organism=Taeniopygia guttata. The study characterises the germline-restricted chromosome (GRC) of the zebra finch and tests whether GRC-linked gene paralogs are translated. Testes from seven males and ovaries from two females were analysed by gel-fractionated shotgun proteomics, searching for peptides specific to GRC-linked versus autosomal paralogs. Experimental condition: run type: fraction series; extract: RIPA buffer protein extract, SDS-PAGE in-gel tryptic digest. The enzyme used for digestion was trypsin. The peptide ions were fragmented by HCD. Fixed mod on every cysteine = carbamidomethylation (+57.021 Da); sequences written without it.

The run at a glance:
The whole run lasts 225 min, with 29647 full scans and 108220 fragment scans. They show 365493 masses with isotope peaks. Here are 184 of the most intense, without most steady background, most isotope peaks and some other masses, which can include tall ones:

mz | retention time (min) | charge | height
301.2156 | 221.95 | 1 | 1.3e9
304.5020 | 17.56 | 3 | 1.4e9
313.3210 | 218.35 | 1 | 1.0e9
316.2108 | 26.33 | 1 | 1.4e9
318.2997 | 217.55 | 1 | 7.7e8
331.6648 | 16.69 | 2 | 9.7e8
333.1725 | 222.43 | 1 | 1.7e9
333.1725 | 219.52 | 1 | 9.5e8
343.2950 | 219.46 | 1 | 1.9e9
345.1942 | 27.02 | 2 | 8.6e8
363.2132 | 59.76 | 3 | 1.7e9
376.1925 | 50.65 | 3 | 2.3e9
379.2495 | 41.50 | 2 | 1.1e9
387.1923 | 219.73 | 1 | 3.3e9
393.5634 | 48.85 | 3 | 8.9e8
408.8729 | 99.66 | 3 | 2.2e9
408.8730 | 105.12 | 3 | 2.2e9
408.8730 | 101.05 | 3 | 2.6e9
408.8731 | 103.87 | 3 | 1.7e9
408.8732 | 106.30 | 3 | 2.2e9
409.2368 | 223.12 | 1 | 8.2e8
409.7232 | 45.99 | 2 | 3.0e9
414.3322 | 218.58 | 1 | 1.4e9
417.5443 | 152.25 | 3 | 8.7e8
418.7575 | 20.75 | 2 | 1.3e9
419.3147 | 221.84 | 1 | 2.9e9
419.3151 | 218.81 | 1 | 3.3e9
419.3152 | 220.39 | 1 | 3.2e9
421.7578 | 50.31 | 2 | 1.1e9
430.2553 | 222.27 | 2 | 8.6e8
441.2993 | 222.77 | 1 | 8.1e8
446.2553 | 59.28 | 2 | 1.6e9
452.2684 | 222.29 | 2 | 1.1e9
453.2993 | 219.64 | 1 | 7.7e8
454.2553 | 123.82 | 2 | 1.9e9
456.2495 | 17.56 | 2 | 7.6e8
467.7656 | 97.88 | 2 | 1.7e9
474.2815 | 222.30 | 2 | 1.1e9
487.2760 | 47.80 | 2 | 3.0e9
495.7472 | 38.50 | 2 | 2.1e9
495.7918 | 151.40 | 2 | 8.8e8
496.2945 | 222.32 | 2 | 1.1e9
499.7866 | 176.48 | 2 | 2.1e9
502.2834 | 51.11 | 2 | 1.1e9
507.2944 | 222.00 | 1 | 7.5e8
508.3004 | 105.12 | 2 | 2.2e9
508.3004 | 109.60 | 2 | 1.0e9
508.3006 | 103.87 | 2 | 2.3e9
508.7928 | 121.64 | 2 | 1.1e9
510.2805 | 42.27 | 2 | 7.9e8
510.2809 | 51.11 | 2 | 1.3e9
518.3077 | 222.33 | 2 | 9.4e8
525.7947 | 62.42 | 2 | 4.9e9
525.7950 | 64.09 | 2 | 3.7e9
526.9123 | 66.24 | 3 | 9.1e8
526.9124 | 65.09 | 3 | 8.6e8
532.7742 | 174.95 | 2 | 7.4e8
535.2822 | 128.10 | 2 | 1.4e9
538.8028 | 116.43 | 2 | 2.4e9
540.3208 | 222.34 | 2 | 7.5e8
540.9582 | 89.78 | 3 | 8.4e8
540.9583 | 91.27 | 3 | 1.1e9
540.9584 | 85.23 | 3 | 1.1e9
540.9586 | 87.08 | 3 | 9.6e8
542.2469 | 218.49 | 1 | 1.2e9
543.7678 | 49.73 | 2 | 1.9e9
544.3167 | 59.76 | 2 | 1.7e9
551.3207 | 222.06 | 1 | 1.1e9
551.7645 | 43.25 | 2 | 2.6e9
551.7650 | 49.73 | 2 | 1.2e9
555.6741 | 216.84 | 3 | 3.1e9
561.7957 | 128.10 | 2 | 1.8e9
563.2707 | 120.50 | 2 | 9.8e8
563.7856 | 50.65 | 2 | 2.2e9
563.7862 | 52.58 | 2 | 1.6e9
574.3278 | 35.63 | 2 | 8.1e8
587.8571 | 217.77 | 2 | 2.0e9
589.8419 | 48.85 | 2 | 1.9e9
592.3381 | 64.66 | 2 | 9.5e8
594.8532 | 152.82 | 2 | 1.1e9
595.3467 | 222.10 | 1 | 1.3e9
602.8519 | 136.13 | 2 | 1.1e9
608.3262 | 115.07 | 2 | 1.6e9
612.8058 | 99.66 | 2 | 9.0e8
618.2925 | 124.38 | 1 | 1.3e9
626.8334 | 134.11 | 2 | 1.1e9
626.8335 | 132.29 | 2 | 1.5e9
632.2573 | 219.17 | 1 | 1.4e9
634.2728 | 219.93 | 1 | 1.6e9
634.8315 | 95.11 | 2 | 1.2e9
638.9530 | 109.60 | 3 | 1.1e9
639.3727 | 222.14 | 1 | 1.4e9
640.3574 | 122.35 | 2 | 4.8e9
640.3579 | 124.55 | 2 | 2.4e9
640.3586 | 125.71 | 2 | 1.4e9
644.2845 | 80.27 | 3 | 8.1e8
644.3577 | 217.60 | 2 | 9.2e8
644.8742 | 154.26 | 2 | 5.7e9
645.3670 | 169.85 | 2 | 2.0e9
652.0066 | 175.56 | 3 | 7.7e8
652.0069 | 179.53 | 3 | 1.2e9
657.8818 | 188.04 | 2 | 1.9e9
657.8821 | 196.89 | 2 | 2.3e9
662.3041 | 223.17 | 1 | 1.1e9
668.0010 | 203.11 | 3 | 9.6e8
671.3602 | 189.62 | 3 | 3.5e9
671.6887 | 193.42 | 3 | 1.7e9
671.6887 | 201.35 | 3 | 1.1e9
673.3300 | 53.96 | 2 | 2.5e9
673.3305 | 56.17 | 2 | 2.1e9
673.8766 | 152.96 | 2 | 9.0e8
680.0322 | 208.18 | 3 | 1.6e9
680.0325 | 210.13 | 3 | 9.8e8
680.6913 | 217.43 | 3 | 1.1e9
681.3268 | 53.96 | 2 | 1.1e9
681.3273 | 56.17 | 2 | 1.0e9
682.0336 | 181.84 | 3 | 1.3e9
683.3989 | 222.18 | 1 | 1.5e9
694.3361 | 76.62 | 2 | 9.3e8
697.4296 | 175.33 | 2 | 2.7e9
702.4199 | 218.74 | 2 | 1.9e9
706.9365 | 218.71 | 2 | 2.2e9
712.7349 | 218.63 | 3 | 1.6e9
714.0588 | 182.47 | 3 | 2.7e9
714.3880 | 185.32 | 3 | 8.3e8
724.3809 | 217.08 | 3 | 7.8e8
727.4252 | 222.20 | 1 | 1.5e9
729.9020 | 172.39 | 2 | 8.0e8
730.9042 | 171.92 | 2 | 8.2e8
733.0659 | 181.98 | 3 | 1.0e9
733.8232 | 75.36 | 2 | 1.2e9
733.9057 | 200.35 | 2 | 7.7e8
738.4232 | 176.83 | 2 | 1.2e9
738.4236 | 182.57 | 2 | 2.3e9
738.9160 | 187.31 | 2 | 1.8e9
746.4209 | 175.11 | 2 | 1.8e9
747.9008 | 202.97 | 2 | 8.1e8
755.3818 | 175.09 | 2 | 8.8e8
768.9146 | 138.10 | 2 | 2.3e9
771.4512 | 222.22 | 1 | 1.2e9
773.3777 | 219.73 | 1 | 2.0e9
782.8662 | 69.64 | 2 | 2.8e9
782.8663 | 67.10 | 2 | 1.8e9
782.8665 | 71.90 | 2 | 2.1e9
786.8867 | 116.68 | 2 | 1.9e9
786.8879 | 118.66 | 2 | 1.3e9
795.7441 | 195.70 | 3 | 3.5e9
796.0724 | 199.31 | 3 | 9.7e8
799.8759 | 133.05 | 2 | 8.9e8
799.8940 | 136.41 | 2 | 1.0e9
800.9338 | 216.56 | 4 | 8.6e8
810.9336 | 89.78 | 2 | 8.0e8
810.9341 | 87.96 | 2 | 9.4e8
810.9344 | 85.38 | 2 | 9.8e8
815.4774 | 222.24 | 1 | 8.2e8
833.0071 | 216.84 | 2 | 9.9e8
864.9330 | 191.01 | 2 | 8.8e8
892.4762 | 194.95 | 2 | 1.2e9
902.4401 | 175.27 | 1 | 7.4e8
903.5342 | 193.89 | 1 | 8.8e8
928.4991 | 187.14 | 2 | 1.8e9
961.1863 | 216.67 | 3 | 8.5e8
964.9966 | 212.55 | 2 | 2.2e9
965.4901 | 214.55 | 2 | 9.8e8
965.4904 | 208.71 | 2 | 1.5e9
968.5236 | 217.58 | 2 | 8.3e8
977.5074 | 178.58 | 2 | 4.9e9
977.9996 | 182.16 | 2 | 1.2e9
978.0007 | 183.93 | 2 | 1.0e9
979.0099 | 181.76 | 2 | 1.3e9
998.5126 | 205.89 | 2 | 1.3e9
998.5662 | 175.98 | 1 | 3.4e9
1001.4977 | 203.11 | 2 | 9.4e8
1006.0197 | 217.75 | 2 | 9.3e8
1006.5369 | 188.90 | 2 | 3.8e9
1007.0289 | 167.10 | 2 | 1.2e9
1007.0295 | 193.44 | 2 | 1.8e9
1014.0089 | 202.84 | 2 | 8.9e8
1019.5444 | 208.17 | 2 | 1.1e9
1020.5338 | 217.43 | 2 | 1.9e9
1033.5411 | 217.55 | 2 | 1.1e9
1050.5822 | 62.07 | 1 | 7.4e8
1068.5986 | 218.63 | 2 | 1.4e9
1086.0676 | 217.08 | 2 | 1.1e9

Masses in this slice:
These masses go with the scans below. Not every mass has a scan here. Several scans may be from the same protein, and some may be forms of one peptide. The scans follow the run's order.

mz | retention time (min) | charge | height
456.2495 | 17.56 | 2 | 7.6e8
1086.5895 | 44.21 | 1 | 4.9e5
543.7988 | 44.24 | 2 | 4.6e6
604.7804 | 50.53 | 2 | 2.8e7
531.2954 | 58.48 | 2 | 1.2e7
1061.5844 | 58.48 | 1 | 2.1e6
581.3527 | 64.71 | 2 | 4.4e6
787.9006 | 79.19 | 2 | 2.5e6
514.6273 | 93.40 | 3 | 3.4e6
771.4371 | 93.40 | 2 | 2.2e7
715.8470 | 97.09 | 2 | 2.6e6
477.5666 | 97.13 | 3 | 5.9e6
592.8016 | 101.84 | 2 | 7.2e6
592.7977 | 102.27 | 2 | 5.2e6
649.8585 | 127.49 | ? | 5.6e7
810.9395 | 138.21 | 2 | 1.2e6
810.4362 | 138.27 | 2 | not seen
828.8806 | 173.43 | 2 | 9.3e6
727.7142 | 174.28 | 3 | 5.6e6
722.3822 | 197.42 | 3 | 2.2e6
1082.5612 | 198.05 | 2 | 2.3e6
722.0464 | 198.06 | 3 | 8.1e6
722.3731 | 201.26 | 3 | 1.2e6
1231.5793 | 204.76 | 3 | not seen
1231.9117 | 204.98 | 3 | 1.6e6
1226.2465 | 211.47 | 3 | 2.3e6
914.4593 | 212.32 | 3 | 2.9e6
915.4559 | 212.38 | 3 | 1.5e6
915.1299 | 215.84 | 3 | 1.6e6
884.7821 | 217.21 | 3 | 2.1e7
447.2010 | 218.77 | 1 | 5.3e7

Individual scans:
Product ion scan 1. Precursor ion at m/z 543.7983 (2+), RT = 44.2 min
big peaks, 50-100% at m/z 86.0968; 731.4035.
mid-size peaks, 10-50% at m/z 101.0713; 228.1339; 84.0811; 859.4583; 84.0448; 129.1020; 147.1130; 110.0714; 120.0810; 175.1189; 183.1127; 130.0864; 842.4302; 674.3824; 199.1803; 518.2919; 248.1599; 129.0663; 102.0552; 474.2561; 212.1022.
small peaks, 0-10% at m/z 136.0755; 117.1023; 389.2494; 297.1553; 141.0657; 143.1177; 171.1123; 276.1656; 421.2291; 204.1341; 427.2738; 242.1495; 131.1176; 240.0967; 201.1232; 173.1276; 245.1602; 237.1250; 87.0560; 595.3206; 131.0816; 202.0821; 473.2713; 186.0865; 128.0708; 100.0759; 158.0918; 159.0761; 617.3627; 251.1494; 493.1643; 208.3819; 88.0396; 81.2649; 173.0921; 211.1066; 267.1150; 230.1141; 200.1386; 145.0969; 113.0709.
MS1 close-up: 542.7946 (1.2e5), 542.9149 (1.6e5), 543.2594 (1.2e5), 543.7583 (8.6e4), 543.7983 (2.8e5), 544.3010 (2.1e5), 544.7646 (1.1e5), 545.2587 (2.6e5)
Peak assignments: 175.12 -> y1+ | 276.17 -> y2+ | 389.25 -> y3+ | 518.29 -> y4+ | 617.36 -> y5+ | 674.38 -> y6+ | 731.40 -> y7+ | 859.46 -> y8+ | 129.07 -> b2+ | 228.13 -> b3+ | 158.09 -> y1-NH3+ | 842.43 -> y8-NH3+ | 421.23 -> y8-H2O++ | 101.07 -> a2+ | 200.14 -> a3+ | 143.12 -> AV-CO internal | 171.11 -> AV internal | 186.09 -> QG internal | 84.04 -> imm(E-H2O) | 86.10 -> imm(L/I) | 102.06 -> imm(E)
Match: GAVQGGVELTR
Certainty: 99%
From: Perilipin 4 (LOC115490839, A0A674HUC0)

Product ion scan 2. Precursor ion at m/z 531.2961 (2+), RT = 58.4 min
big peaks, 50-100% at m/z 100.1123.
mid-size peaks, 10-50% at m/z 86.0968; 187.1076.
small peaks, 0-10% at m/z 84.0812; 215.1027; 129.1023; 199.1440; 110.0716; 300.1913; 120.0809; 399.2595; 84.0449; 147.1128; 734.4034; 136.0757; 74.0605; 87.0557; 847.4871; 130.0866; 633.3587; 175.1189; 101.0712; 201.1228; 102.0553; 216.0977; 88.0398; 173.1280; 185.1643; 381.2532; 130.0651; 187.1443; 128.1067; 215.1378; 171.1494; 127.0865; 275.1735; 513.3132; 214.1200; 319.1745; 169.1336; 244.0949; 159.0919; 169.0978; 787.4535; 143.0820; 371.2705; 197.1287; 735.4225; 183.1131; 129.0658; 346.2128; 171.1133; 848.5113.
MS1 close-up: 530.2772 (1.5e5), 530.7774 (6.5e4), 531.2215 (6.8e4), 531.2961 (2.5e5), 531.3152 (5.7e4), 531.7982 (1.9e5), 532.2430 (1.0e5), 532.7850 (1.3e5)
Peak assignments: 147.11 -> y1+ | 275.17 -> y3+ | 346.21 -> y4+ | 633.36 -> y7+ | 734.40 -> y8+ | 847.49 -> y9+ | 215.10 -> b2+ | 129.10 -> y1-H2O+ | 130.09 -> y1-NH3+ | 201.12 -> y2-NH3+ | 88.04 -> a1+ | 187.11 -> a2+ | 300.19 -> a3+ | 74.06 -> imm(T) | 84.08 -> imm(K-NH3) | 86.10 -> imm(L/I)
Match: DVLTSTVAGAK
Certainty: 99%
From: Perilipin 4 (LOC115490839, A0A674HUC0)

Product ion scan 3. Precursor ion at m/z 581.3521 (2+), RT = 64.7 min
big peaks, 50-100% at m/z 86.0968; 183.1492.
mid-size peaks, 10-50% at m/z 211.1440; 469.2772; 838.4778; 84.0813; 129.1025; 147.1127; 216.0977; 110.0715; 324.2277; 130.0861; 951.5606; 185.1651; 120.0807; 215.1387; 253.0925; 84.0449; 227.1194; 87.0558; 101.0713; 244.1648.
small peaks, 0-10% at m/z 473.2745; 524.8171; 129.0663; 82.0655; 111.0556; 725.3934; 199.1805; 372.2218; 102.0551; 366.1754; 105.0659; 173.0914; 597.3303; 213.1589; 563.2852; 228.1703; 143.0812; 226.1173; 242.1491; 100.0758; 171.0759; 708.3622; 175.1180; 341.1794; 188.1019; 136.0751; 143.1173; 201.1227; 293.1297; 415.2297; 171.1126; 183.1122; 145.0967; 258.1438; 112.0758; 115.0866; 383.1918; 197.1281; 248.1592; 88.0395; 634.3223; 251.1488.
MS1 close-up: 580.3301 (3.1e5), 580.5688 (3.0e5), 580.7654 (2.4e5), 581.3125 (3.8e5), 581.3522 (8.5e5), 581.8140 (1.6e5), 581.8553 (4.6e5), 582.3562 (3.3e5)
Peak assignments: 147.11 -> y1+ | 372.22 -> y3+ | 469.28 -> y4+ | 597.33 -> y5+ | 725.39 -> y6+ | 838.48 -> y7+ | 951.56 -> y8+ | 211.14 -> b2+ | 324.23 -> b3+ | 129.10 -> y1-H2O+ | 130.09 -> y1-NH3+ | 258.14 -> y2-NH3+ | 708.36 -> y6-NH3+ | 183.15 -> a2+ | 226.12 -> QP internal | 242.15 -> LQ internal | 84.04 -> imm(Q-NH3) | 84.08 -> imm(K-NH3) | 86.10 -> imm(L/I) | 101.07 -> imm(Q)
Match: LPILQQPPQK
Certainty: 99%
From: Perilipin 4 (LOC115490839, A0A674HUC0)

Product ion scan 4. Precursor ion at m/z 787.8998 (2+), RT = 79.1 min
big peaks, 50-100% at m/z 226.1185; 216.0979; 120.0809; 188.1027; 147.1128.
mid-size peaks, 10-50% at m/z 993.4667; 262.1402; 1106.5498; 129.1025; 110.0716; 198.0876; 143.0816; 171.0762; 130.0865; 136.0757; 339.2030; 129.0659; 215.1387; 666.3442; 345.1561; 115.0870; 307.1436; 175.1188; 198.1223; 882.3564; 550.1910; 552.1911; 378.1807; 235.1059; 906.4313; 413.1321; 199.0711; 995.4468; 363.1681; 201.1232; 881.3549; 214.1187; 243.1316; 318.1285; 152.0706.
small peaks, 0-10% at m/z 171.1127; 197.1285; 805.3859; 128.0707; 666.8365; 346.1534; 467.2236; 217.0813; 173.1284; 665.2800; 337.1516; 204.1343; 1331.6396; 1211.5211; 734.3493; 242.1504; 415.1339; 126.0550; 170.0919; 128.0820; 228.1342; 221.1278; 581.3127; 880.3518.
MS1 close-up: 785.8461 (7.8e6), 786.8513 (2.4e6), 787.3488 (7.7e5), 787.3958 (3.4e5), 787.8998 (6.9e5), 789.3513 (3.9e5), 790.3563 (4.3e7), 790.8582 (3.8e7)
Peak assignments: 147.11 -> y1+ | 307.14 -> y2+ | 378.18 -> y3+ | 734.35 -> y6+ | 805.39 -> y7+ | 906.43 -> y8+ | 993.47 -> y9+ | 1106.55 -> y10+ | 243.13 -> b2+ | 129.10 -> y1-H2O+ | 130.09 -> y1-NH3+ | 215.14 -> a2+ | 339.20 -> PQI internal | 345.16 -> LAC internal
Match: LEPQISTANELACK with an M+1 precursor
Certainty: 99%
From: Perilipin 4 (LOC115490839, A0A674HUC0)

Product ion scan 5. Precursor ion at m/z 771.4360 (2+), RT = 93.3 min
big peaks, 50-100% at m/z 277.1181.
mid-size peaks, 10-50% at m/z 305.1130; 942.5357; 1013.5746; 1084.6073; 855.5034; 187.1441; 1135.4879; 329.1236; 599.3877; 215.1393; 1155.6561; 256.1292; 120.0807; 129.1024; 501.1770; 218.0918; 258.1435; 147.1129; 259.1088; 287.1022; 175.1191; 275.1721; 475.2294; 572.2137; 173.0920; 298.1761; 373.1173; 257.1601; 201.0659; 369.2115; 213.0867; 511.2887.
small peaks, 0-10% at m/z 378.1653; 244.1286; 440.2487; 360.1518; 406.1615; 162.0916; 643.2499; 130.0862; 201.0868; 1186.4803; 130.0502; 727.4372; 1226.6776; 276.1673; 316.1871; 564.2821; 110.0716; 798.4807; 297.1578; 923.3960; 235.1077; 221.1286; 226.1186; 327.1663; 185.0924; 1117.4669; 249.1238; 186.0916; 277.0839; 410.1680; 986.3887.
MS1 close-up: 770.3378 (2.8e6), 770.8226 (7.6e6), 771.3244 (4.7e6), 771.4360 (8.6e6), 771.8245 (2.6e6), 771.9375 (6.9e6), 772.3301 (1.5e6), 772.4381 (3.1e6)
Peak assignments: 175.12 -> y1+ | 276.17 -> y2+ | 599.39 -> y5+ | 727.44 -> y6+ | 798.48 -> y7+ | 855.50 -> y8+ | 942.54 -> y9+ | 1013.57 -> y10+ | 1084.61 -> y11+ | 1155.66 -> y12+ | 1226.68 -> y13+ | 215.14 -> b2+ | 316.19 -> b3+ | 298.18 -> b3-H2O+ | 369.21 -> b4-H2O+ | 440.25 -> b5-H2O+ | 511.29 -> b6-H2O+ | 187.14 -> a2+ | 226.12 -> TAA-H2O internal | 244.13 -> TAA internal | 297.16 -> AQP internal
Match: TLTAAAASGAQPLLTR
Certainty: 99%
From: Perilipin 4 (LOC115490839, A0A674HUC0)

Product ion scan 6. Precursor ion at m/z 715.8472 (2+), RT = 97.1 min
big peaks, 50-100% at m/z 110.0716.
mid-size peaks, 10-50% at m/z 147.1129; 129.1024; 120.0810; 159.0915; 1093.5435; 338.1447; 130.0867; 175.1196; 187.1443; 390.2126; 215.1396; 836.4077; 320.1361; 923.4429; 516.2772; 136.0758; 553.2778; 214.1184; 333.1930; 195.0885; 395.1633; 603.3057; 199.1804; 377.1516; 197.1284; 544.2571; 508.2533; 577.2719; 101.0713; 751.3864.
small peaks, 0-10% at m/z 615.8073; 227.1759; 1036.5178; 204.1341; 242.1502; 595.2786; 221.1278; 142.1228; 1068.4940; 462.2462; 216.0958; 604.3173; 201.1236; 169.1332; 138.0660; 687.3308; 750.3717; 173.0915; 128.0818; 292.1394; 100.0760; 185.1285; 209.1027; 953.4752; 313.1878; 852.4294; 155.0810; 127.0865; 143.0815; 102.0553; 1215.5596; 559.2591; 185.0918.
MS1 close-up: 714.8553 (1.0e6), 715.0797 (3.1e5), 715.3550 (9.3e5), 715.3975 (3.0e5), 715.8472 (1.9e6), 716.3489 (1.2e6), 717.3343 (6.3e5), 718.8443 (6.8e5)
Peak assignments: 147.11 -> y1+ | 333.19 -> y2+ | 390.21 -> y3+ | 553.28 -> y4+ | 836.41 -> y6+ | 923.44 -> y7+ | 1036.52 -> y8+ | 1093.54 -> y9+ | 615.81 -> y10++ | 338.14 -> b3+ | 395.16 -> b4+ | 508.25 -> b5+ | 595.28 -> b6+ | 129.10 -> y1-H2O+ | 130.09 -> y1-NH3+ | 320.14 -> b3-H2O+ | 377.15 -> b4-H2O+ | 577.27 -> b6-H2O+ | 102.06 -> a1+ | 173.09 -> a2+ | 185.09 -> SP internal | 195.09 -> HG internal | 201.12 -> LS internal | 209.10 -> AH internal | 110.07 -> imm(H) | 136.08 -> imm(Y) | 159.09 -> imm(W)
Match: EAHGLSPWYGWK
Certainty: 99%
From: lysozyme (LYZ, A0A674HRY8)

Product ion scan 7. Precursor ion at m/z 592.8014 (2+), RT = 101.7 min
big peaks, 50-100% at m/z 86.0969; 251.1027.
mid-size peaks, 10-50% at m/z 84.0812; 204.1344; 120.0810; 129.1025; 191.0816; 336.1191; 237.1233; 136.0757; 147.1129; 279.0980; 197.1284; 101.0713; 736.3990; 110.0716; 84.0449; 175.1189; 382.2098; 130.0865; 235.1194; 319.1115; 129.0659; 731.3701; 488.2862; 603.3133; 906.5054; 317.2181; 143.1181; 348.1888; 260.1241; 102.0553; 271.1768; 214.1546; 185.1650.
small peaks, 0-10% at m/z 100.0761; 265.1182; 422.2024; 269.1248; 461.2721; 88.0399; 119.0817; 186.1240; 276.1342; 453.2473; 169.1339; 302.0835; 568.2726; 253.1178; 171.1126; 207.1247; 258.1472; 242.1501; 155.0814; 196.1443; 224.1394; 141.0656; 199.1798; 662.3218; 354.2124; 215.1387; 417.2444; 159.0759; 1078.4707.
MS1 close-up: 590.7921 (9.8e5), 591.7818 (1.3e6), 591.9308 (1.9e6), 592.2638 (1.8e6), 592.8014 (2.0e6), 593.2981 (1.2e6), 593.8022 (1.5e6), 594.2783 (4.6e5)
Peak assignments: 147.11 -> y1+ | 348.19 -> y3+ | 461.27 -> y4+ | 736.40 -> y6+ | 906.51 -> y8+ | 279.10 -> b2+ | 336.12 -> b3+ | 129.10 -> y1-H2O+ | 130.09 -> y1-NH3+ | 88.04 -> a1+ | 251.10 -> a2+ | 84.04 -> imm(Q-NH3) | 84.08 -> imm(K-NH3) | 86.10 -> imm(L/I) | 101.07 -> imm(Q) | 120.08 -> imm(F) | 136.08 -> imm(Y)
Match: DYGIFQINSK
Certainty: 99%
From: lysozyme (LYZ, A0A674HRY8)

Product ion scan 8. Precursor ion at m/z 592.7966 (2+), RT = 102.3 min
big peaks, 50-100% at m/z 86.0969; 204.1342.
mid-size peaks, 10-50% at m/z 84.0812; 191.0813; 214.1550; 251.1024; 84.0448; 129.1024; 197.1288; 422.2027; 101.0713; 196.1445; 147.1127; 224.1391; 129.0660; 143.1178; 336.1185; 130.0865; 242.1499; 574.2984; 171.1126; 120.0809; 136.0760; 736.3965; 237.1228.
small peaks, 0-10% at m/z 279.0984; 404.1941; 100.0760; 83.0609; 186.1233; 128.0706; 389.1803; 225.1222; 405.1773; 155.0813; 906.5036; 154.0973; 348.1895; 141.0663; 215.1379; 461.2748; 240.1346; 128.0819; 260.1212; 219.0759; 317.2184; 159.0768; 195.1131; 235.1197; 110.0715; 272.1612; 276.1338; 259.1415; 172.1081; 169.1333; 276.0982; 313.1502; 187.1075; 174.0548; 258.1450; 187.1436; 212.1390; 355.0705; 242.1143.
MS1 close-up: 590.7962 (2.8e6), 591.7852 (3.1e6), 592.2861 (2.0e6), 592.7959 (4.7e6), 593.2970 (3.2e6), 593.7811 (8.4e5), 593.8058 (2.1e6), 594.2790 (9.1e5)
Same precursor as scan 7. The peaks in common include that scan's b2+, b3+, y1+, y3+, y4+, y6+ and y8+.
Peak assignments: 147.11 -> y1+ | 348.19 -> y3+ | 461.27 -> y4+ | 736.40 -> y6+ | 906.50 -> y8+ | 279.10 -> b2+ | 336.12 -> b3+ | 129.10 -> y1-H2O+ | 130.09 -> y1-NH3+ | 251.10 -> a2+ | 84.04 -> imm(Q-NH3) | 84.08 -> imm(K-NH3) | 86.10 -> imm(L/I) | 101.07 -> imm(Q) | 120.08 -> imm(F) | 136.08 -> imm(Y)
Match: DYGIFQINSK
Certainty: 90%
From: lysozyme (LYZ, A0A674HRY8)

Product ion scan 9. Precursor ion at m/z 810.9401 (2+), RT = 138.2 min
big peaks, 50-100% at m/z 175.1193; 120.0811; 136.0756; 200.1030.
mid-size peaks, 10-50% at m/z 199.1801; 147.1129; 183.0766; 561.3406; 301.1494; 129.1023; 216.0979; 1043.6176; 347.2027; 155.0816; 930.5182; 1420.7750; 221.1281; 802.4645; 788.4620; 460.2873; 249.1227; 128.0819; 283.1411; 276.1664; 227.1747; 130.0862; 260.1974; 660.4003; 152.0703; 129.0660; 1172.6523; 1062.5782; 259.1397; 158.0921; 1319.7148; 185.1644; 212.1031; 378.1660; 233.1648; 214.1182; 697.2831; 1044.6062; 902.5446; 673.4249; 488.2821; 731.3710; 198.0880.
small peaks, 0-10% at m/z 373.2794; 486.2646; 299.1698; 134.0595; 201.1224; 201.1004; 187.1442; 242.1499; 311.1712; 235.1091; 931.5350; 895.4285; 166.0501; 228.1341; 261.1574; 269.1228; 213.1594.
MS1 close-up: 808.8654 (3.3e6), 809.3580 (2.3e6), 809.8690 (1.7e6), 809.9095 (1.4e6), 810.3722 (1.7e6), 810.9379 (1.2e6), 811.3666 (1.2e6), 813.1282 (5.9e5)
Peak assignments: 147.11 -> y1+ | 260.20 -> y2+ | 373.28 -> y3+ | 673.42 -> y6+ | 802.46 -> y7+ | 930.52 -> y8+ | 1043.62 -> y9+ | 1172.65 -> y10+ | 1319.71 -> y11+ | 1420.78 -> y12+ | 200.10 -> b2+ | 301.15 -> b3+ | 129.10 -> y1-H2O+ | 130.09 -> y1-NH3+ | 183.08 -> b2-NH3+ | 283.14 -> b3-H2O+ | 378.17 -> TFE internal | 120.08 -> imm(F)
Match: AQTFELQESNVLLK with an M+1 precursor
Certainty: 99%
From: Septin 10 (SEPTIN10, H0ZGV4)

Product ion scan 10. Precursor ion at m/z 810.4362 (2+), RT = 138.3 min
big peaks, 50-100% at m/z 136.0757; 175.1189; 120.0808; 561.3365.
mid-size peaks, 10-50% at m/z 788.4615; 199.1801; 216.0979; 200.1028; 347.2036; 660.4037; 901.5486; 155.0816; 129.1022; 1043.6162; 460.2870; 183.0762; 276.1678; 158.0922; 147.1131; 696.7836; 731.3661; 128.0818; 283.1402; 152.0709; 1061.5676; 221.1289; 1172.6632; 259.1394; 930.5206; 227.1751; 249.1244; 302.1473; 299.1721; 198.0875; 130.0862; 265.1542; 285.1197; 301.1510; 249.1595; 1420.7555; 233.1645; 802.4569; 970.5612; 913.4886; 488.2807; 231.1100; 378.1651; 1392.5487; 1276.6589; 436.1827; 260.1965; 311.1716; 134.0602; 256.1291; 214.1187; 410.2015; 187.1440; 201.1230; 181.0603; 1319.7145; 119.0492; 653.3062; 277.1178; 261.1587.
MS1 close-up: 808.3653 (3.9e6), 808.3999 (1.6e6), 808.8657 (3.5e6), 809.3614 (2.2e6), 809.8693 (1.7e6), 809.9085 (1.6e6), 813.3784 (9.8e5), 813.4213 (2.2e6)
Peak assignments: 147.11 -> y1+ | 260.20 -> y2+ | 802.46 -> y7+ | 930.52 -> y8+ | 1043.62 -> y9+ | 1172.66 -> y10+ | 1319.71 -> y11+ | 1420.76 -> y12+ | 200.10 -> b2+ | 301.15 -> b3+ | 129.10 -> y1-H2O+ | 130.09 -> y1-NH3+ | 913.49 -> y8-NH3+ | 183.08 -> b2-NH3+ | 283.14 -> b3-H2O+ | 378.17 -> TFE internal | 120.08 -> imm(F)
Match: AQTFELQESNVLLK
Certainty: 99%
From: Septin 10 (SEPTIN10, H0ZGV4)

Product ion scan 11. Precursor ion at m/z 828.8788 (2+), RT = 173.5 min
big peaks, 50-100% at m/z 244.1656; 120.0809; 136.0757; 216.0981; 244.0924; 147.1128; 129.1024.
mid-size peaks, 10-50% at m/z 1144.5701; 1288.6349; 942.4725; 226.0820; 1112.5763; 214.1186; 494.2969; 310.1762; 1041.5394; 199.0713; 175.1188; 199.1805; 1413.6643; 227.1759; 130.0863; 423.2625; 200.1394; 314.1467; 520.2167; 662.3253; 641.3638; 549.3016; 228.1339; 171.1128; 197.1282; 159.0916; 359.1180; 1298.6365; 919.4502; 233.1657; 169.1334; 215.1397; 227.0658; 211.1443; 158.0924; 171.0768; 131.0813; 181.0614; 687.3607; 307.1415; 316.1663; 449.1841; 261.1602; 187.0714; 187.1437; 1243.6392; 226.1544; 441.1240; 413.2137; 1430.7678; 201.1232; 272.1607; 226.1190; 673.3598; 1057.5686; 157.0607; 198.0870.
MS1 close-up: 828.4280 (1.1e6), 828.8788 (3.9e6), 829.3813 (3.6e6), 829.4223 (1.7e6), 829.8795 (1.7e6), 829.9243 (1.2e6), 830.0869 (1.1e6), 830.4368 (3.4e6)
Peak assignments: 147.11 -> y1+ | 310.18 -> y2+ | 423.26 -> y3+ | 494.30 -> y4+ | 641.36 -> y5+ | 942.47 -> y7+ | 1041.54 -> y8+ | 1112.58 -> y9+ | 1298.64 -> y11+ | 1413.66 -> y12+ | 244.09 -> b2+ | 359.12 -> b3+ | 129.10 -> y1-H2O+ | 130.09 -> y1-NH3+ | 226.08 -> b2-H2O+ | 227.07 -> b2-NH3+ | 216.10 -> a2+ | 171.11 -> AV internal | 187.07 -> GE internal | 449.18 -> DWF internal | 520.22 -> DWFA internal | 120.08 -> imm(F) | 136.08 -> imm(Y) | 159.09 -> imm(W)
Match: NEDGEAVDWFALYK
Certainty: 99%
From: deoxyribonuclease II (DNASE2B, H0Z889)

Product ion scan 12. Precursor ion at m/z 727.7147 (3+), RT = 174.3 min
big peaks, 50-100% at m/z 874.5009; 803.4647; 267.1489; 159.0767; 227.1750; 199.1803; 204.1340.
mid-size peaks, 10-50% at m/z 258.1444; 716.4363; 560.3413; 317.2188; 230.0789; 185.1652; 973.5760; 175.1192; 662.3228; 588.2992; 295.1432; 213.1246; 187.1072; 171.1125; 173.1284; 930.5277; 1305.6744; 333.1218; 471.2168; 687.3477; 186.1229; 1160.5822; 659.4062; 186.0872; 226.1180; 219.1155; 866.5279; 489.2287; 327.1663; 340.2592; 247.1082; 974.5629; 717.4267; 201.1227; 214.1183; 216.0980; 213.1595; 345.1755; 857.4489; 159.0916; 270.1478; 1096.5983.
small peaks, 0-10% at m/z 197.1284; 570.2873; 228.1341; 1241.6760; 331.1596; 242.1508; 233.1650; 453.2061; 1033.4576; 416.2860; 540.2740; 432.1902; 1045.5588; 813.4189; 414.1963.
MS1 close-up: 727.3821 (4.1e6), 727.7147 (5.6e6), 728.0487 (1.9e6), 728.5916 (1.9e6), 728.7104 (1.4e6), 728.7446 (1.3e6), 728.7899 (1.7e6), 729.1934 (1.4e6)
Peak assignments: 204.13 -> y2+ | 317.22 -> y3+ | 416.29 -> y4+ | 560.34 -> y6+ | 659.41 -> y7+ | 716.44 -> y8+ | 803.46 -> y9+ | 874.50 -> y10+ | 973.58 -> y11+ | 1305.67 -> y14+ | 159.08 -> b2+ | 258.14 -> b3+ | 345.18 -> b4+ | 489.23 -> b6+ | 588.30 -> b7+ | 186.12 -> y2-H2O+ | 187.11 -> y2-NH3+ | 327.17 -> b4-H2O+ | 414.20 -> b5-H2O+ | 471.22 -> b6-H2O+ | 570.29 -> b7-H2O+ | 857.45 -> b10-H2O+ | 171.11 -> AV internal | 173.13 -> TV-CO internal | 185.17 -> VL-CO internal | 186.09 -> GQ internal | 201.12 -> TV internal | 213.16 -> VL internal | 214.12 -> GVG internal | 216.10 -> ASG internal | 331.16 -> VSSG internal | 333.12 -> GQM[Oxidation] internal | 432.19 -> VGQM[Oxidation] internal
Match: SAVSSGVSTVGQM[Oxidation]VASGVGSVLGK with an M+1 precursor
Certainty: 99%
From: Perilipin 4 (LOC115490839, A0A674HUC0)

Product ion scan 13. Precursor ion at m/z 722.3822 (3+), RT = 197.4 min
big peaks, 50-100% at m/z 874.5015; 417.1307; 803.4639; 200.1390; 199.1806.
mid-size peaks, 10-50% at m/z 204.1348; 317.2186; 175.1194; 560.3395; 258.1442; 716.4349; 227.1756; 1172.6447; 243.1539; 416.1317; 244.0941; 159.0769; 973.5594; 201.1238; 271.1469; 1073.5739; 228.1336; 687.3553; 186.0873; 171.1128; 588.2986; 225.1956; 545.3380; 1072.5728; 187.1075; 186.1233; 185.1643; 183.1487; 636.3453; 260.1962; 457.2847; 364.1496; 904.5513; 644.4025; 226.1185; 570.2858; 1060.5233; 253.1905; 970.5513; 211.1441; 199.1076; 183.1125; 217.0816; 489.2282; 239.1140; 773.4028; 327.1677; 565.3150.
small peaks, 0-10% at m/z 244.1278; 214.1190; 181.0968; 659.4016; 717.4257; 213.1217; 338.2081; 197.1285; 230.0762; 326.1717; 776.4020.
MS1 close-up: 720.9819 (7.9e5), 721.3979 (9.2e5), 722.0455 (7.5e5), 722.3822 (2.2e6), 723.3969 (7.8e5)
Peak assignments: 204.13 -> y2+ | 317.22 -> y3+ | 560.34 -> y6+ | 659.40 -> y7+ | 716.43 -> y8+ | 803.46 -> y9+ | 874.50 -> y10+ | 973.56 -> y11+ | 159.08 -> b2+ | 258.14 -> b3+ | 489.23 -> b6+ | 588.30 -> b7+ | 1060.52 -> b12+ | 186.12 -> y2-H2O+ | 187.11 -> y2-NH3+ | 243.15 -> y5-H2O++ | 636.35 -> y14-H2O++ | 327.17 -> b4-H2O+ | 570.29 -> b7-H2O+ | 214.12 -> GVG internal | 226.12 -> SGV-H2O internal | 244.13 -> SGV internal
Match: SAVSSGVSTVGQMVASGVGSVLGK with an M+1 precursor
Certainty: 99%
From: Perilipin 4 (LOC115490839, A0A674HUC0)

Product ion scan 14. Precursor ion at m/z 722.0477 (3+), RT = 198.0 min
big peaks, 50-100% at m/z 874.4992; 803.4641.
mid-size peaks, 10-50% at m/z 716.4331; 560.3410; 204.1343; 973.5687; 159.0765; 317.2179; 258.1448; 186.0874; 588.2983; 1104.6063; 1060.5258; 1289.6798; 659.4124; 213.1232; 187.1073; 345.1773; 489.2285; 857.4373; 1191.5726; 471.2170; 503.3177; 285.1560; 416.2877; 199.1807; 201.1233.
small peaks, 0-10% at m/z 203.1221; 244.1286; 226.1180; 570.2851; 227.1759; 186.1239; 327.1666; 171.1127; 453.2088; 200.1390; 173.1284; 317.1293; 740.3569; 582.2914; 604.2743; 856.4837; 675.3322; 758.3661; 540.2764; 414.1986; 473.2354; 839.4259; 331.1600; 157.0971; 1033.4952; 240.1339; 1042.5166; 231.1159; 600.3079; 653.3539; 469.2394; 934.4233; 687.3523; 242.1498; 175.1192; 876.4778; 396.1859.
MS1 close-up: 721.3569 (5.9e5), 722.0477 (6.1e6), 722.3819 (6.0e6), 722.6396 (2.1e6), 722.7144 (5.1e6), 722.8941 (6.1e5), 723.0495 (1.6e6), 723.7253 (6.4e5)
Peak assignments: 204.13 -> y2+ | 317.22 -> y3+ | 416.29 -> y4+ | 503.32 -> y5+ | 560.34 -> y6+ | 659.41 -> y7+ | 716.43 -> y8+ | 803.46 -> y9+ | 874.50 -> y10+ | 973.57 -> y11+ | 1104.61 -> y12+ | 1289.68 -> y14+ | 159.08 -> b2+ | 258.14 -> b3+ | 345.18 -> b4+ | 489.23 -> b6+ | 588.30 -> b7+ | 675.33 -> b8+ | 1060.53 -> b12+ | 1191.57 -> b13+ | 186.12 -> y2-H2O+ | 187.11 -> y2-NH3+ | 856.48 -> y10-H2O+ | 240.13 -> b3-H2O+ | 327.17 -> b4-H2O+ | 414.20 -> b5-H2O+ | 471.22 -> b6-H2O+ | 570.29 -> b7-H2O+ | 758.37 -> b9-H2O+ | 857.44 -> b10-H2O+ | 1042.52 -> b12-H2O+ | 157.10 -> GV internal | 171.11 -> AV internal | 173.13 -> TV-CO internal | 186.09 -> GQ internal | 201.12 -> TV internal | 203.12 -> MV-CO internal | 226.12 -> SGV-H2O internal | 231.12 -> MV internal | 244.13 -> SGV internal | 285.16 -> VGQ internal | 317.13 -> GQM internal | 331.16 -> VSSG internal
Match: SAVSSGVSTVGQMVASGVGSVLGK
Certainty: 99%
From: Perilipin 4 (LOC115490839, A0A674HUC0)

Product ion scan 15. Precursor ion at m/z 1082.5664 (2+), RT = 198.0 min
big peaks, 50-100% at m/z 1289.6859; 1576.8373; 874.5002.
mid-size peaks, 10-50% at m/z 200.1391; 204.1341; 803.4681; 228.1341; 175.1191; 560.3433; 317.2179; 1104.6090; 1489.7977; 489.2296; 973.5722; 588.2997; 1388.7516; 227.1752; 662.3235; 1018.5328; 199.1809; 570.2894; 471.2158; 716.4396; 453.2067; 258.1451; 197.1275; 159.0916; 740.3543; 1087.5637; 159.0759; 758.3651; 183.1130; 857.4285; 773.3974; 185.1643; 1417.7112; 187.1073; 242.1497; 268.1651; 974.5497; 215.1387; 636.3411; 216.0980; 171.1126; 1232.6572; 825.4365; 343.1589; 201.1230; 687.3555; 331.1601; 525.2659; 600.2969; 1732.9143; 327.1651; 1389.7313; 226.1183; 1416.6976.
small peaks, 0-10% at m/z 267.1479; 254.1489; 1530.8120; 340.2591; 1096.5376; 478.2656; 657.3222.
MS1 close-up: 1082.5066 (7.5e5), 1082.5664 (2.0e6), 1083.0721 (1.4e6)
Same neutral mass as scan 14, in a different charge state and at about the same time. Shared peaks include scan 14's y3+, y6+, y8+, y9+, y10+, y11+, y12+ and y14+.
Peak assignments: 204.13 -> y2+ | 317.22 -> y3+ | 560.34 -> y6+ | 716.44 -> y8+ | 803.47 -> y9+ | 874.50 -> y10+ | 973.57 -> y11+ | 1104.61 -> y12+ | 1232.66 -> y13+ | 1289.69 -> y14+ | 1388.75 -> y15+ | 1489.80 -> y16+ | 1576.84 -> y17+ | 1732.91 -> y19+ | 159.08 -> b2+ | 258.15 -> b3+ | 489.23 -> b6+ | 588.30 -> b7+ | 187.11 -> y2-NH3+ | 636.34 -> y14-H2O++ | 327.17 -> b4-H2O+ | 471.22 -> b6-H2O+ | 570.29 -> b7-H2O+ | 657.32 -> b8-H2O+ | 758.37 -> b9-H2O+ | 857.43 -> b10-H2O+ | 171.11 -> AV internal | 183.11 -> TV-H2O internal | 201.12 -> TV internal | 216.10 -> ASG internal | 331.16 -> VSSG internal
Match: SAVSSGVSTVGQMVASGVGSVLGK
Certainty: 99%
From: Perilipin 4 (LOC115490839, A0A674HUC0)

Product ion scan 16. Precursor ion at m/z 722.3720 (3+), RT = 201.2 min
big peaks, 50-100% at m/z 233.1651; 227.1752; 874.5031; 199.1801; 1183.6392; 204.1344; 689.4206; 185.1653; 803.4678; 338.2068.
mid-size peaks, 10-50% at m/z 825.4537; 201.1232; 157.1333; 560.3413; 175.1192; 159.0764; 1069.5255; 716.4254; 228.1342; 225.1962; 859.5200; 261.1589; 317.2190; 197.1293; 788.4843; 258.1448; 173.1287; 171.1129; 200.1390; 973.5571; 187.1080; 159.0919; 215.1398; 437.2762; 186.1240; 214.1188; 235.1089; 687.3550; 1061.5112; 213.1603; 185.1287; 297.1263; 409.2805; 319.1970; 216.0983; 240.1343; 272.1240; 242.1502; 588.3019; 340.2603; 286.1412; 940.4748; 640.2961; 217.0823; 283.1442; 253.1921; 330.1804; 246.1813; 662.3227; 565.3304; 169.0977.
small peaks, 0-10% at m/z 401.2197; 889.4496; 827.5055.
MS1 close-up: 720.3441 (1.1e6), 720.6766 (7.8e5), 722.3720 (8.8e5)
Relative to scan 14, this peptide measures about 0.97 Da heavier. The peaks in common include that scan's b7+, y2+, y3+, y6+, y8+, y9+, y10+ and y11+. Shifted by that mass: that scan's b12+ to 1061.51.
Peak assignments: 204.13 -> y2+ | 317.22 -> y3+ | 560.34 -> y6+ | 716.43 -> y8+ | 803.47 -> y9+ | 874.50 -> y10+ | 973.56 -> y11+ | 159.08 -> b2+ | 258.14 -> b3+ | 588.30 -> b7+ | 1061.51 -> b12+ | 186.12 -> y2-H2O+ | 187.11 -> y2-NH3+ | 240.13 -> b3-H2O+ | 214.12 -> GVG internal | 216.10 -> ASG internal | 286.14 -> VGQ[Deamidated] internal
Match: SAVSSGVSTVGQ[Deamidated]MVASGVGSVLGK
Certainty: 80%
Lower-ranked matches: something else (prob. 20%)
From: Perilipin 4 (LOC115490839, A0A674HUC0), if the peptide is right

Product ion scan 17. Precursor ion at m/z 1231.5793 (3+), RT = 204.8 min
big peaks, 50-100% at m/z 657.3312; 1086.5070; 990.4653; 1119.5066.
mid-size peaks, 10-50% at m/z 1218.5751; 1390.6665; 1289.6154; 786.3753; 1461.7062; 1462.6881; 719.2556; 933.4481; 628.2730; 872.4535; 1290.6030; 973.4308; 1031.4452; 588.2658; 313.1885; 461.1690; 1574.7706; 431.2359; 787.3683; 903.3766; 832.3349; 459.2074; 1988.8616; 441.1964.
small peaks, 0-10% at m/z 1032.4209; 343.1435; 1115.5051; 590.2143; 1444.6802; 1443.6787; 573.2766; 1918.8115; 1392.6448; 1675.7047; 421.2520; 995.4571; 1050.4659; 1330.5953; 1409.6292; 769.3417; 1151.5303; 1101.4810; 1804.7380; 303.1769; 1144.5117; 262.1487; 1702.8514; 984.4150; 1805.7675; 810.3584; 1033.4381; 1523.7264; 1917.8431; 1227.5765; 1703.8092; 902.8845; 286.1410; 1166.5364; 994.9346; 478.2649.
Peak assignments: 303.18 -> y2+ | 431.24 -> y3+ | 657.33 -> y5+ | 786.38 -> y6+ | 933.45 -> y7+ | 990.47 -> y8+ | 1119.51 -> y9+ | 1218.58 -> y10+ | 1289.62 -> y11+ | 1390.67 -> y12+ | 1461.71 -> y13+ | 1574.77 -> y14+ | 1702.85 -> y15+ | 459.21 -> b4+ | 810.36 -> b7+ | 973.43 -> b8+ | 1086.51 -> b9+ | 1330.60 -> b11+ | 1675.70 -> b14+ | 1804.74 -> b15+ | 902.88 -> b15++ | 1917.84 -> b16+ | 1988.86 -> b17+ | 994.93 -> b17++ | 769.34 -> y6-NH3+ | 1101.48 -> y9-H2O+ | 1443.68 -> y13-H2O+ | 1444.68 -> y13-NH3+ | 441.20 -> b4-H2O+ | 1050.47 -> b18-NH3++ | 286.14 -> VEG internal | 461.17 -> PM[Oxidation]TD internal | 590.21 -> PM[Oxidation]TDE internal | 719.26 -> PM[Oxidation]TDEE internal
Match: SEELVDHYLPM[Oxidation]TDEELAKLATAVEGFEPEQQR with an M+2 precursor
Certainty: 90%
From: Perilipin 4 (LOC115490839, A0A674HUC0)

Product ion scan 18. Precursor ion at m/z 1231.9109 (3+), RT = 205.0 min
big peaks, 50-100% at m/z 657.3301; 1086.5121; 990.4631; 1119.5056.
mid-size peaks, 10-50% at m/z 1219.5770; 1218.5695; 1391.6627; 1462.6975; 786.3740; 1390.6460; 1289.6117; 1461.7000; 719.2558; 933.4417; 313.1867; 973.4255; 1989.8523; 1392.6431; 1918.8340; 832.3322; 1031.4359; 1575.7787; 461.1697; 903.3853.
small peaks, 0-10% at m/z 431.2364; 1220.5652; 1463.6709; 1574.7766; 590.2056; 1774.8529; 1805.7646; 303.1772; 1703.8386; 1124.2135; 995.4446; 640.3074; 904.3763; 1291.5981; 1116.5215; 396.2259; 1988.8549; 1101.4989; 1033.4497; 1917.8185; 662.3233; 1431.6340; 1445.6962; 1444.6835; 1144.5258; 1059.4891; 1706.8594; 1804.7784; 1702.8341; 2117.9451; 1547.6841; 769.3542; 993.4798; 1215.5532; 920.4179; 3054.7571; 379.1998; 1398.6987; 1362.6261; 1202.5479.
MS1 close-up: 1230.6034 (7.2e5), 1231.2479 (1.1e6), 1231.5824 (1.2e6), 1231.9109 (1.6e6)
Peak assignments: 303.18 -> y2+ | 431.24 -> y3+ | 657.33 -> y5+ | 786.37 -> y6+ | 933.44 -> y7+ | 990.46 -> y8+ | 1119.51 -> y9+ | 1218.57 -> y10+ | 1289.61 -> y11+ | 1390.65 -> y12+ | 1461.70 -> y13+ | 1574.78 -> y14+ | 973.43 -> b8+ | 1086.51 -> b9+ | 1431.63 -> b12+ | 640.31 -> y5-NH3+ | 769.35 -> y6-NH3+ | 1101.50 -> y9-H2O+ | 1444.68 -> y13-NH3+ | 461.17 -> PM[Oxidation]TD internal | 719.26 -> PM[Oxidation]TDEE internal | 1219.58 -> y10+ M+1 | 1445.70 -> y13-NH3+ M+1 | 1462.70 -> y13+ M+1 | 1575.78 -> y14+ M+1
Match: SEELVDHYLPM[Oxidation]TDEELAKLATAVEGFEPEQQR with an M+3 precursor
Certainty: 85%
Lower-ranked matches: something else (prob. 15%)
From: Perilipin 4 (LOC115490839, A0A674HUC0)

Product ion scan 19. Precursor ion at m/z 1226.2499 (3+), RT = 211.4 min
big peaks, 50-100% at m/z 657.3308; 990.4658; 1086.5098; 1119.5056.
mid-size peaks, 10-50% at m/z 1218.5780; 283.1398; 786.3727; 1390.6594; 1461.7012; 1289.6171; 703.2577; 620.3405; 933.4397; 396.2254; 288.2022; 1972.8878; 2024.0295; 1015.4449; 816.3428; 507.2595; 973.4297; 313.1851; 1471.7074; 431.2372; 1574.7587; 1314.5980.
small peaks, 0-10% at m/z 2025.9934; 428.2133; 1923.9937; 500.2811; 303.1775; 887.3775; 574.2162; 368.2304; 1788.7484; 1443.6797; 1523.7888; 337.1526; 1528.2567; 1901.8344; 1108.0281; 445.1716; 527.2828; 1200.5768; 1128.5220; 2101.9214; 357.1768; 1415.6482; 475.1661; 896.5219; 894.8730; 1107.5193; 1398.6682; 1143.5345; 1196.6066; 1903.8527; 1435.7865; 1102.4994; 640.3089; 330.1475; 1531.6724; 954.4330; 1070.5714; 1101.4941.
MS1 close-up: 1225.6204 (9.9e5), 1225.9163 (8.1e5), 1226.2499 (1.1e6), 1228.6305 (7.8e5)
Peak assignments: 303.18 -> y2+ | 431.24 -> y3+ | 657.33 -> y5+ | 786.37 -> y6+ | 933.44 -> y7+ | 990.47 -> y8+ | 1119.51 -> y9+ | 1218.58 -> y10+ | 1289.62 -> y11+ | 1390.66 -> y12+ | 1461.70 -> y13+ | 1574.76 -> y14+ | 973.43 -> b8+ | 1086.51 -> b9+ | 1314.60 -> b11+ | 1415.65 -> b12+ | 1788.75 -> b15+ | 894.87 -> b15++ | 1901.83 -> b16+ | 1972.89 -> b17+ | 1107.52 -> b19++ | 640.31 -> y5-NH3+ | 1101.49 -> y9-H2O+ | 1102.50 -> y9-NH3+ | 1200.58 -> y10-H2O+ | 1443.68 -> y13-H2O+ | 330.15 -> PMT internal | 357.18 -> AVEG internal | 445.17 -> PMTD internal | 475.17 -> TDEE internal | 574.22 -> PMTDE internal | 703.26 -> PMTDEE internal | 1108.03 -> b19++ M+1
Match: SEELVDHYLPMTDEELAKLATAVEGFEPEQQR with an M+2 precursor
Certainty: 99%
From: Perilipin 4 (LOC115490839, A0A674HUC0)

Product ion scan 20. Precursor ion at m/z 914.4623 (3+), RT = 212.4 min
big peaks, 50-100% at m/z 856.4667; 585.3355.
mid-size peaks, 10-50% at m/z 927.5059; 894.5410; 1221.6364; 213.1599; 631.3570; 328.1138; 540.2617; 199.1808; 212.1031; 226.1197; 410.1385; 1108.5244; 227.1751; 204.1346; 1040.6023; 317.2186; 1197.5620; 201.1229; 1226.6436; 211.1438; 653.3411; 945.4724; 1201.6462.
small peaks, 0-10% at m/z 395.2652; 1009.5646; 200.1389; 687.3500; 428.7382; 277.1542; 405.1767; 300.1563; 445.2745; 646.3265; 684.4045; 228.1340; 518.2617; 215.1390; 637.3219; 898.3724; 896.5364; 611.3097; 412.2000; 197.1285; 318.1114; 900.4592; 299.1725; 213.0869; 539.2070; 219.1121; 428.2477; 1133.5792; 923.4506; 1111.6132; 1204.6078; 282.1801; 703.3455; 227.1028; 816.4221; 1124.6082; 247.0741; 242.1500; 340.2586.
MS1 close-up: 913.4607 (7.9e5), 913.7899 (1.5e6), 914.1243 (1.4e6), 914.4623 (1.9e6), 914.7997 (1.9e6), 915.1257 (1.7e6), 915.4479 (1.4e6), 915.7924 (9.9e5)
Peak assignments: 204.13 -> y2+ | 317.22 -> y3+ | 445.27 -> y4+ | 631.36 -> y5+ | 856.47 -> y7+ | 428.74 -> y7++ | 927.51 -> y8+ | 1040.60 -> y9+ | 1111.61 -> y10+ | 1226.64 -> y11+ | 299.17 -> b3+ | 646.33 -> b6+ | 703.35 -> b7+ | 816.42 -> b8+ | 945.47 -> b9+ | 1108.52 -> b10+ | 1221.64 -> b11+ | 428.25 -> y4-NH3+ | 1204.61 -> b11-NH3+ | 282.18 -> LAP internal | 300.16 -> GLE internal | 318.11 -> MDA internal | 410.14 -> YMD internal | 412.20 -> PQW internal | 653.34 -> PQWQL internal
Match: GQISM[Oxidation]LGLEYLYMDALAPQWQLGK
Certainty: 99%
From: deoxyribonuclease II (DNASE2B, H0Z889)

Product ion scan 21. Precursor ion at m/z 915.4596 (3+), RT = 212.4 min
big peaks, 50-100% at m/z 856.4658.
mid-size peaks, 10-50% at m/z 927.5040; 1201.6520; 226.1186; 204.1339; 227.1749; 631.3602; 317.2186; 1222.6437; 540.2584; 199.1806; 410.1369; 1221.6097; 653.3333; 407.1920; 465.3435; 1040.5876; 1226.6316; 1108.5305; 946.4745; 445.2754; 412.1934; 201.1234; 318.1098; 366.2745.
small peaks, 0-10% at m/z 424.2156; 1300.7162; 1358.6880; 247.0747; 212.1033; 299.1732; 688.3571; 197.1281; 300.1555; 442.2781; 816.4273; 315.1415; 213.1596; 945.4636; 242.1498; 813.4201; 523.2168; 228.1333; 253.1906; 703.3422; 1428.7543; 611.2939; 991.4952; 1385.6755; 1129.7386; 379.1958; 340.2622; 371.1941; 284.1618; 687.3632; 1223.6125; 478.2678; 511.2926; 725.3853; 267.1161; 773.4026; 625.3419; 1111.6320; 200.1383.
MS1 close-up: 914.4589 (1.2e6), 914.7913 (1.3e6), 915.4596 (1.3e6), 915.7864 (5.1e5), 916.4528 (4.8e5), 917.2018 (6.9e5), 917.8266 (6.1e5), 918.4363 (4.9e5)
Peak assignments: 204.13 -> y2+ | 317.22 -> y3+ | 445.28 -> y4+ | 631.36 -> y5+ | 856.47 -> y7+ | 927.50 -> y8+ | 1040.59 -> y9+ | 1111.63 -> y10+ | 299.17 -> b3+ | 703.34 -> b7+ | 816.43 -> b8+ | 945.46 -> b9+ | 1108.53 -> b10+ | 1221.61 -> b11+ | 201.12 -> IS internal | 226.12 -> PQ internal | 242.15 -> QI internal | 247.07 -> MD internal | 300.16 -> GLE internal | 318.11 -> MDA internal | 371.19 -> DALA internal | 410.14 -> YMD internal | 540.26 -> PQWQ internal | 946.47 -> b9+ M+1
Match: GQISM[Oxidation]LGLEYLYMDALAPQWQLGK with an M+3 precursor
Certainty: 99%
From: deoxyribonuclease II (DNASE2B, H0Z889)

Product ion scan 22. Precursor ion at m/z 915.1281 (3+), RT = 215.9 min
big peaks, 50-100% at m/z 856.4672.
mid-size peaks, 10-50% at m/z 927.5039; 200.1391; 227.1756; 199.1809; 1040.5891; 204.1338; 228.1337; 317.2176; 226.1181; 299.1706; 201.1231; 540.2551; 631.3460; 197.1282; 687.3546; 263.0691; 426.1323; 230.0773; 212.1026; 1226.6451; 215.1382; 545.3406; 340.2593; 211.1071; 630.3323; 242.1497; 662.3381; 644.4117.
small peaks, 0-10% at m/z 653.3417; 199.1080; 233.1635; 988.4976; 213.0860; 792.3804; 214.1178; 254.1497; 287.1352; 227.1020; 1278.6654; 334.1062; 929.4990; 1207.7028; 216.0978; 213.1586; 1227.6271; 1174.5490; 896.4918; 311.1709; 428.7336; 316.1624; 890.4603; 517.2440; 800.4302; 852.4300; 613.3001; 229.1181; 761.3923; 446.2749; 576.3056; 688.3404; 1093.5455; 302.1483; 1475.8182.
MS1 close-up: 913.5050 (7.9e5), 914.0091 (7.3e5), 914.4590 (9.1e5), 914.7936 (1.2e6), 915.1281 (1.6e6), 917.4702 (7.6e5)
Peak assignments: 204.13 -> y2+ | 317.22 -> y3+ | 631.35 -> y5+ | 856.47 -> y7+ | 428.73 -> y7++ | 927.50 -> y8+ | 1040.59 -> y9+ | 1226.65 -> y11+ | 299.17 -> b3+ | 517.24 -> b5+ | 630.33 -> b6+ | 687.35 -> b7+ | 800.43 -> b8+ | 613.30 -> b6-NH3+ | 334.11 -> M[Oxidation]DA internal | 426.13 -> YM[Oxidation]D internal | 540.26 -> PQWQ internal | 653.34 -> PQWQL internal
Match: GQISMLGLEYLYM[Oxidation]DALAPQWQLGK with an M+2 precursor
Certainty: 99%
From: deoxyribonuclease II (DNASE2B, H0Z889)

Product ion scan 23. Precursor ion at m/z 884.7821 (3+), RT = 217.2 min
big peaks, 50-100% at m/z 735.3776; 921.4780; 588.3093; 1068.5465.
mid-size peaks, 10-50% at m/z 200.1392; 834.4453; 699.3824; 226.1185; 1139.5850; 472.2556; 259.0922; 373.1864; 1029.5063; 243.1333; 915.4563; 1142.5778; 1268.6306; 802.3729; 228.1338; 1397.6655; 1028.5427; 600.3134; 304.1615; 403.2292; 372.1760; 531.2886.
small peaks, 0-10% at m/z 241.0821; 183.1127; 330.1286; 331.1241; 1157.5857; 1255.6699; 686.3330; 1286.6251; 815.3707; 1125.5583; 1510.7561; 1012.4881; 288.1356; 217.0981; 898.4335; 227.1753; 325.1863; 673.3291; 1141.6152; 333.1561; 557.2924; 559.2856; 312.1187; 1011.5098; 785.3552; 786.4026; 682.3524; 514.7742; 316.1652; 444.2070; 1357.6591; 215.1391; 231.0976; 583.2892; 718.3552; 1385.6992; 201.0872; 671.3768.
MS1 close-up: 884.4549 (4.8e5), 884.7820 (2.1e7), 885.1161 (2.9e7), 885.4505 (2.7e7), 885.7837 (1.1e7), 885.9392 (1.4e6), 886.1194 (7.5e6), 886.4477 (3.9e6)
Peak assignments: 304.16 -> y2+ | 403.23 -> y3+ | 531.29 -> y4+ | 588.31 -> y5+ | 735.38 -> y6+ | 834.45 -> y7+ | 921.48 -> y8+ | 1068.55 -> y9+ | 1139.59 -> y10+ | 1268.63 -> y11+ | 1397.67 -> y12+ | 1510.76 -> y13+ | 228.13 -> b2+ | 325.19 -> b3+ | 600.31 -> b5+ | 699.38 -> b6+ | 1029.51 -> b9+ | 1142.58 -> b10+ | 1255.67 -> b11+ | 718.36 -> y6-NH3+ | 583.29 -> b5-NH3+ | 682.35 -> b6-NH3+ | 1125.56 -> b10-NH3+ | 200.14 -> a2+ | 201.09 -> EA internal | 215.14 -> EL-CO internal | 226.12 -> PQ internal | 227.18 -> LL internal | 231.10 -> EE-CO internal | 241.08 -> EE-H2O internal | 243.13 -> EL internal | 259.09 -> EE internal | 312.12 -> EEA-H2O internal | 330.13 -> EEA internal | 331.12 -> SNE internal | 333.16 -> FGQ internal | 372.18 -> LEE internal | 373.19 -> PQF internal | 444.21 -> SNEL internal | 472.26 -> PQFV internal | 559.29 -> PQFVS internal | 673.33 -> PQFVSN internal
Match: NLPQFVSNELLEEAFSVFGQVER
Certainty: 98%
From: Non-POU domain-containing octamer-binding protein (NONO, A0A674H4F3)

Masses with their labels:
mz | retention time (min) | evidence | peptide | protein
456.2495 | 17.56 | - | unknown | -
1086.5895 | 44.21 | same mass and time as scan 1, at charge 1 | GAVQGGVELTR | Perilipin 4 (A0A674HUC0)
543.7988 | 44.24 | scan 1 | GAVQGGVELTR | Perilipin 4 (A0A674HUC0)
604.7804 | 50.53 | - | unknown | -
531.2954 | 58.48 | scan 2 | DVLTSTVAGAK | Perilipin 4 (A0A674HUC0)
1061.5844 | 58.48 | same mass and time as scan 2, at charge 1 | DVLTSTVAGAK | Perilipin 4 (A0A674HUC0)
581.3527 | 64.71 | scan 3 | LPILQQPPQK | Perilipin 4 (A0A674HUC0)
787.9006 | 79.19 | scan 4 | LEPQISTANELACK with an M+1 precursor | Perilipin 4 (A0A674HUC0)
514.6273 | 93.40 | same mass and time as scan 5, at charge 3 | TLTAAAASGAQPLLTR | Perilipin 4 (A0A674HUC0)
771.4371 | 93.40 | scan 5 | TLTAAAASGAQPLLTR | Perilipin 4 (A0A674HUC0)
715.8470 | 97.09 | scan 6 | EAHGLSPWYGWK | LYZ
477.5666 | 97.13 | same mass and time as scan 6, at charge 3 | EAHGLSPWYGWK | LYZ
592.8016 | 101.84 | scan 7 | DYGIFQINSK | LYZ
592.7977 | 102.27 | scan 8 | DYGIFQINSK | LYZ
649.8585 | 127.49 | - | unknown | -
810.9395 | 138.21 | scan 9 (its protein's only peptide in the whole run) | AQTFELQESNVLLK with an M+1 precursor | SEPTIN10 (rests on one peptide)
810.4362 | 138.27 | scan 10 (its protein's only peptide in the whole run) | AQTFELQESNVLLK | SEPTIN10 (rests on one peptide)
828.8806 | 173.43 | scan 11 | NEDGEAVDWFALYK | DNASE2B
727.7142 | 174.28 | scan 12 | SAVSSGVSTVGQM[Oxidation]VASGVGSVLGK with an M+1 precursor | Perilipin 4 (A0A674HUC0)
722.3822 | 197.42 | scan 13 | SAVSSGVSTVGQMVASGVGSVLGK with an M+1 precursor | Perilipin 4 (A0A674HUC0)
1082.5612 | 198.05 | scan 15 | SAVSSGVSTVGQMVASGVGSVLGK | Perilipin 4 (A0A674HUC0)
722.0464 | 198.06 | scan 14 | SAVSSGVSTVGQMVASGVGSVLGK | Perilipin 4 (A0A674HUC0)
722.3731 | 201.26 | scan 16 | SAVSSGVSTVGQ[Deamidated]MVASGVGSVLGK (uncertain) | Perilipin 4 (A0A674HUC0), if the peptide is right
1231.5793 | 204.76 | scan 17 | SEELVDHYLPM[Oxidation]TDEELAKLATAVEGFEPEQQR with an M+2 precursor | Perilipin 4 (A0A674HUC0)
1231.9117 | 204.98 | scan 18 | SEELVDHYLPM[Oxidation]TDEELAKLATAVEGFEPEQQR with an M+3 precursor | Perilipin 4 (A0A674HUC0)
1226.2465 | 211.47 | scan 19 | SEELVDHYLPMTDEELAKLATAVEGFEPEQQR with an M+2 precursor | Perilipin 4 (A0A674HUC0)
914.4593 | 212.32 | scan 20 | GQISM[Oxidation]LGLEYLYMDALAPQWQLGK | DNASE2B
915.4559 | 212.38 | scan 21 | GQISM[Oxidation]LGLEYLYMDALAPQWQLGK with an M+3 precursor | DNASE2B
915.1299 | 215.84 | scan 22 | GQISMLGLEYLYM[Oxidation]DALAPQWQLGK with an M+2 precursor | DNASE2B
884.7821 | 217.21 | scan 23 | NLPQFVSNELLEEAFSVFGQVER | NONO
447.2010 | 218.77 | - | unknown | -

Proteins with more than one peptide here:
- Scans 1, 2, 3, 4, 5, 12, 13, 14, 15, 17, 18 and 19: 7 peptides of Perilipin 4 (LOC115490839, A0A674HUC0). These scans cover residues 323-352, 361-370, 388-398 and 538-604 of its 836 residues. Scan 16 may belong here too.
- Scans 6, 7 and 8: 2 peptides of lysozyme (LYZ, A0A674HRY8). These scans cover residues 74-83 and 123-134 of its 149 residues.
- Scans 11, 20, 21 and 22: 2 peptides of deoxyribonuclease II (DNASE2B, H0Z889). These scans cover residues 30-43 and 50-73 of its 361 residues.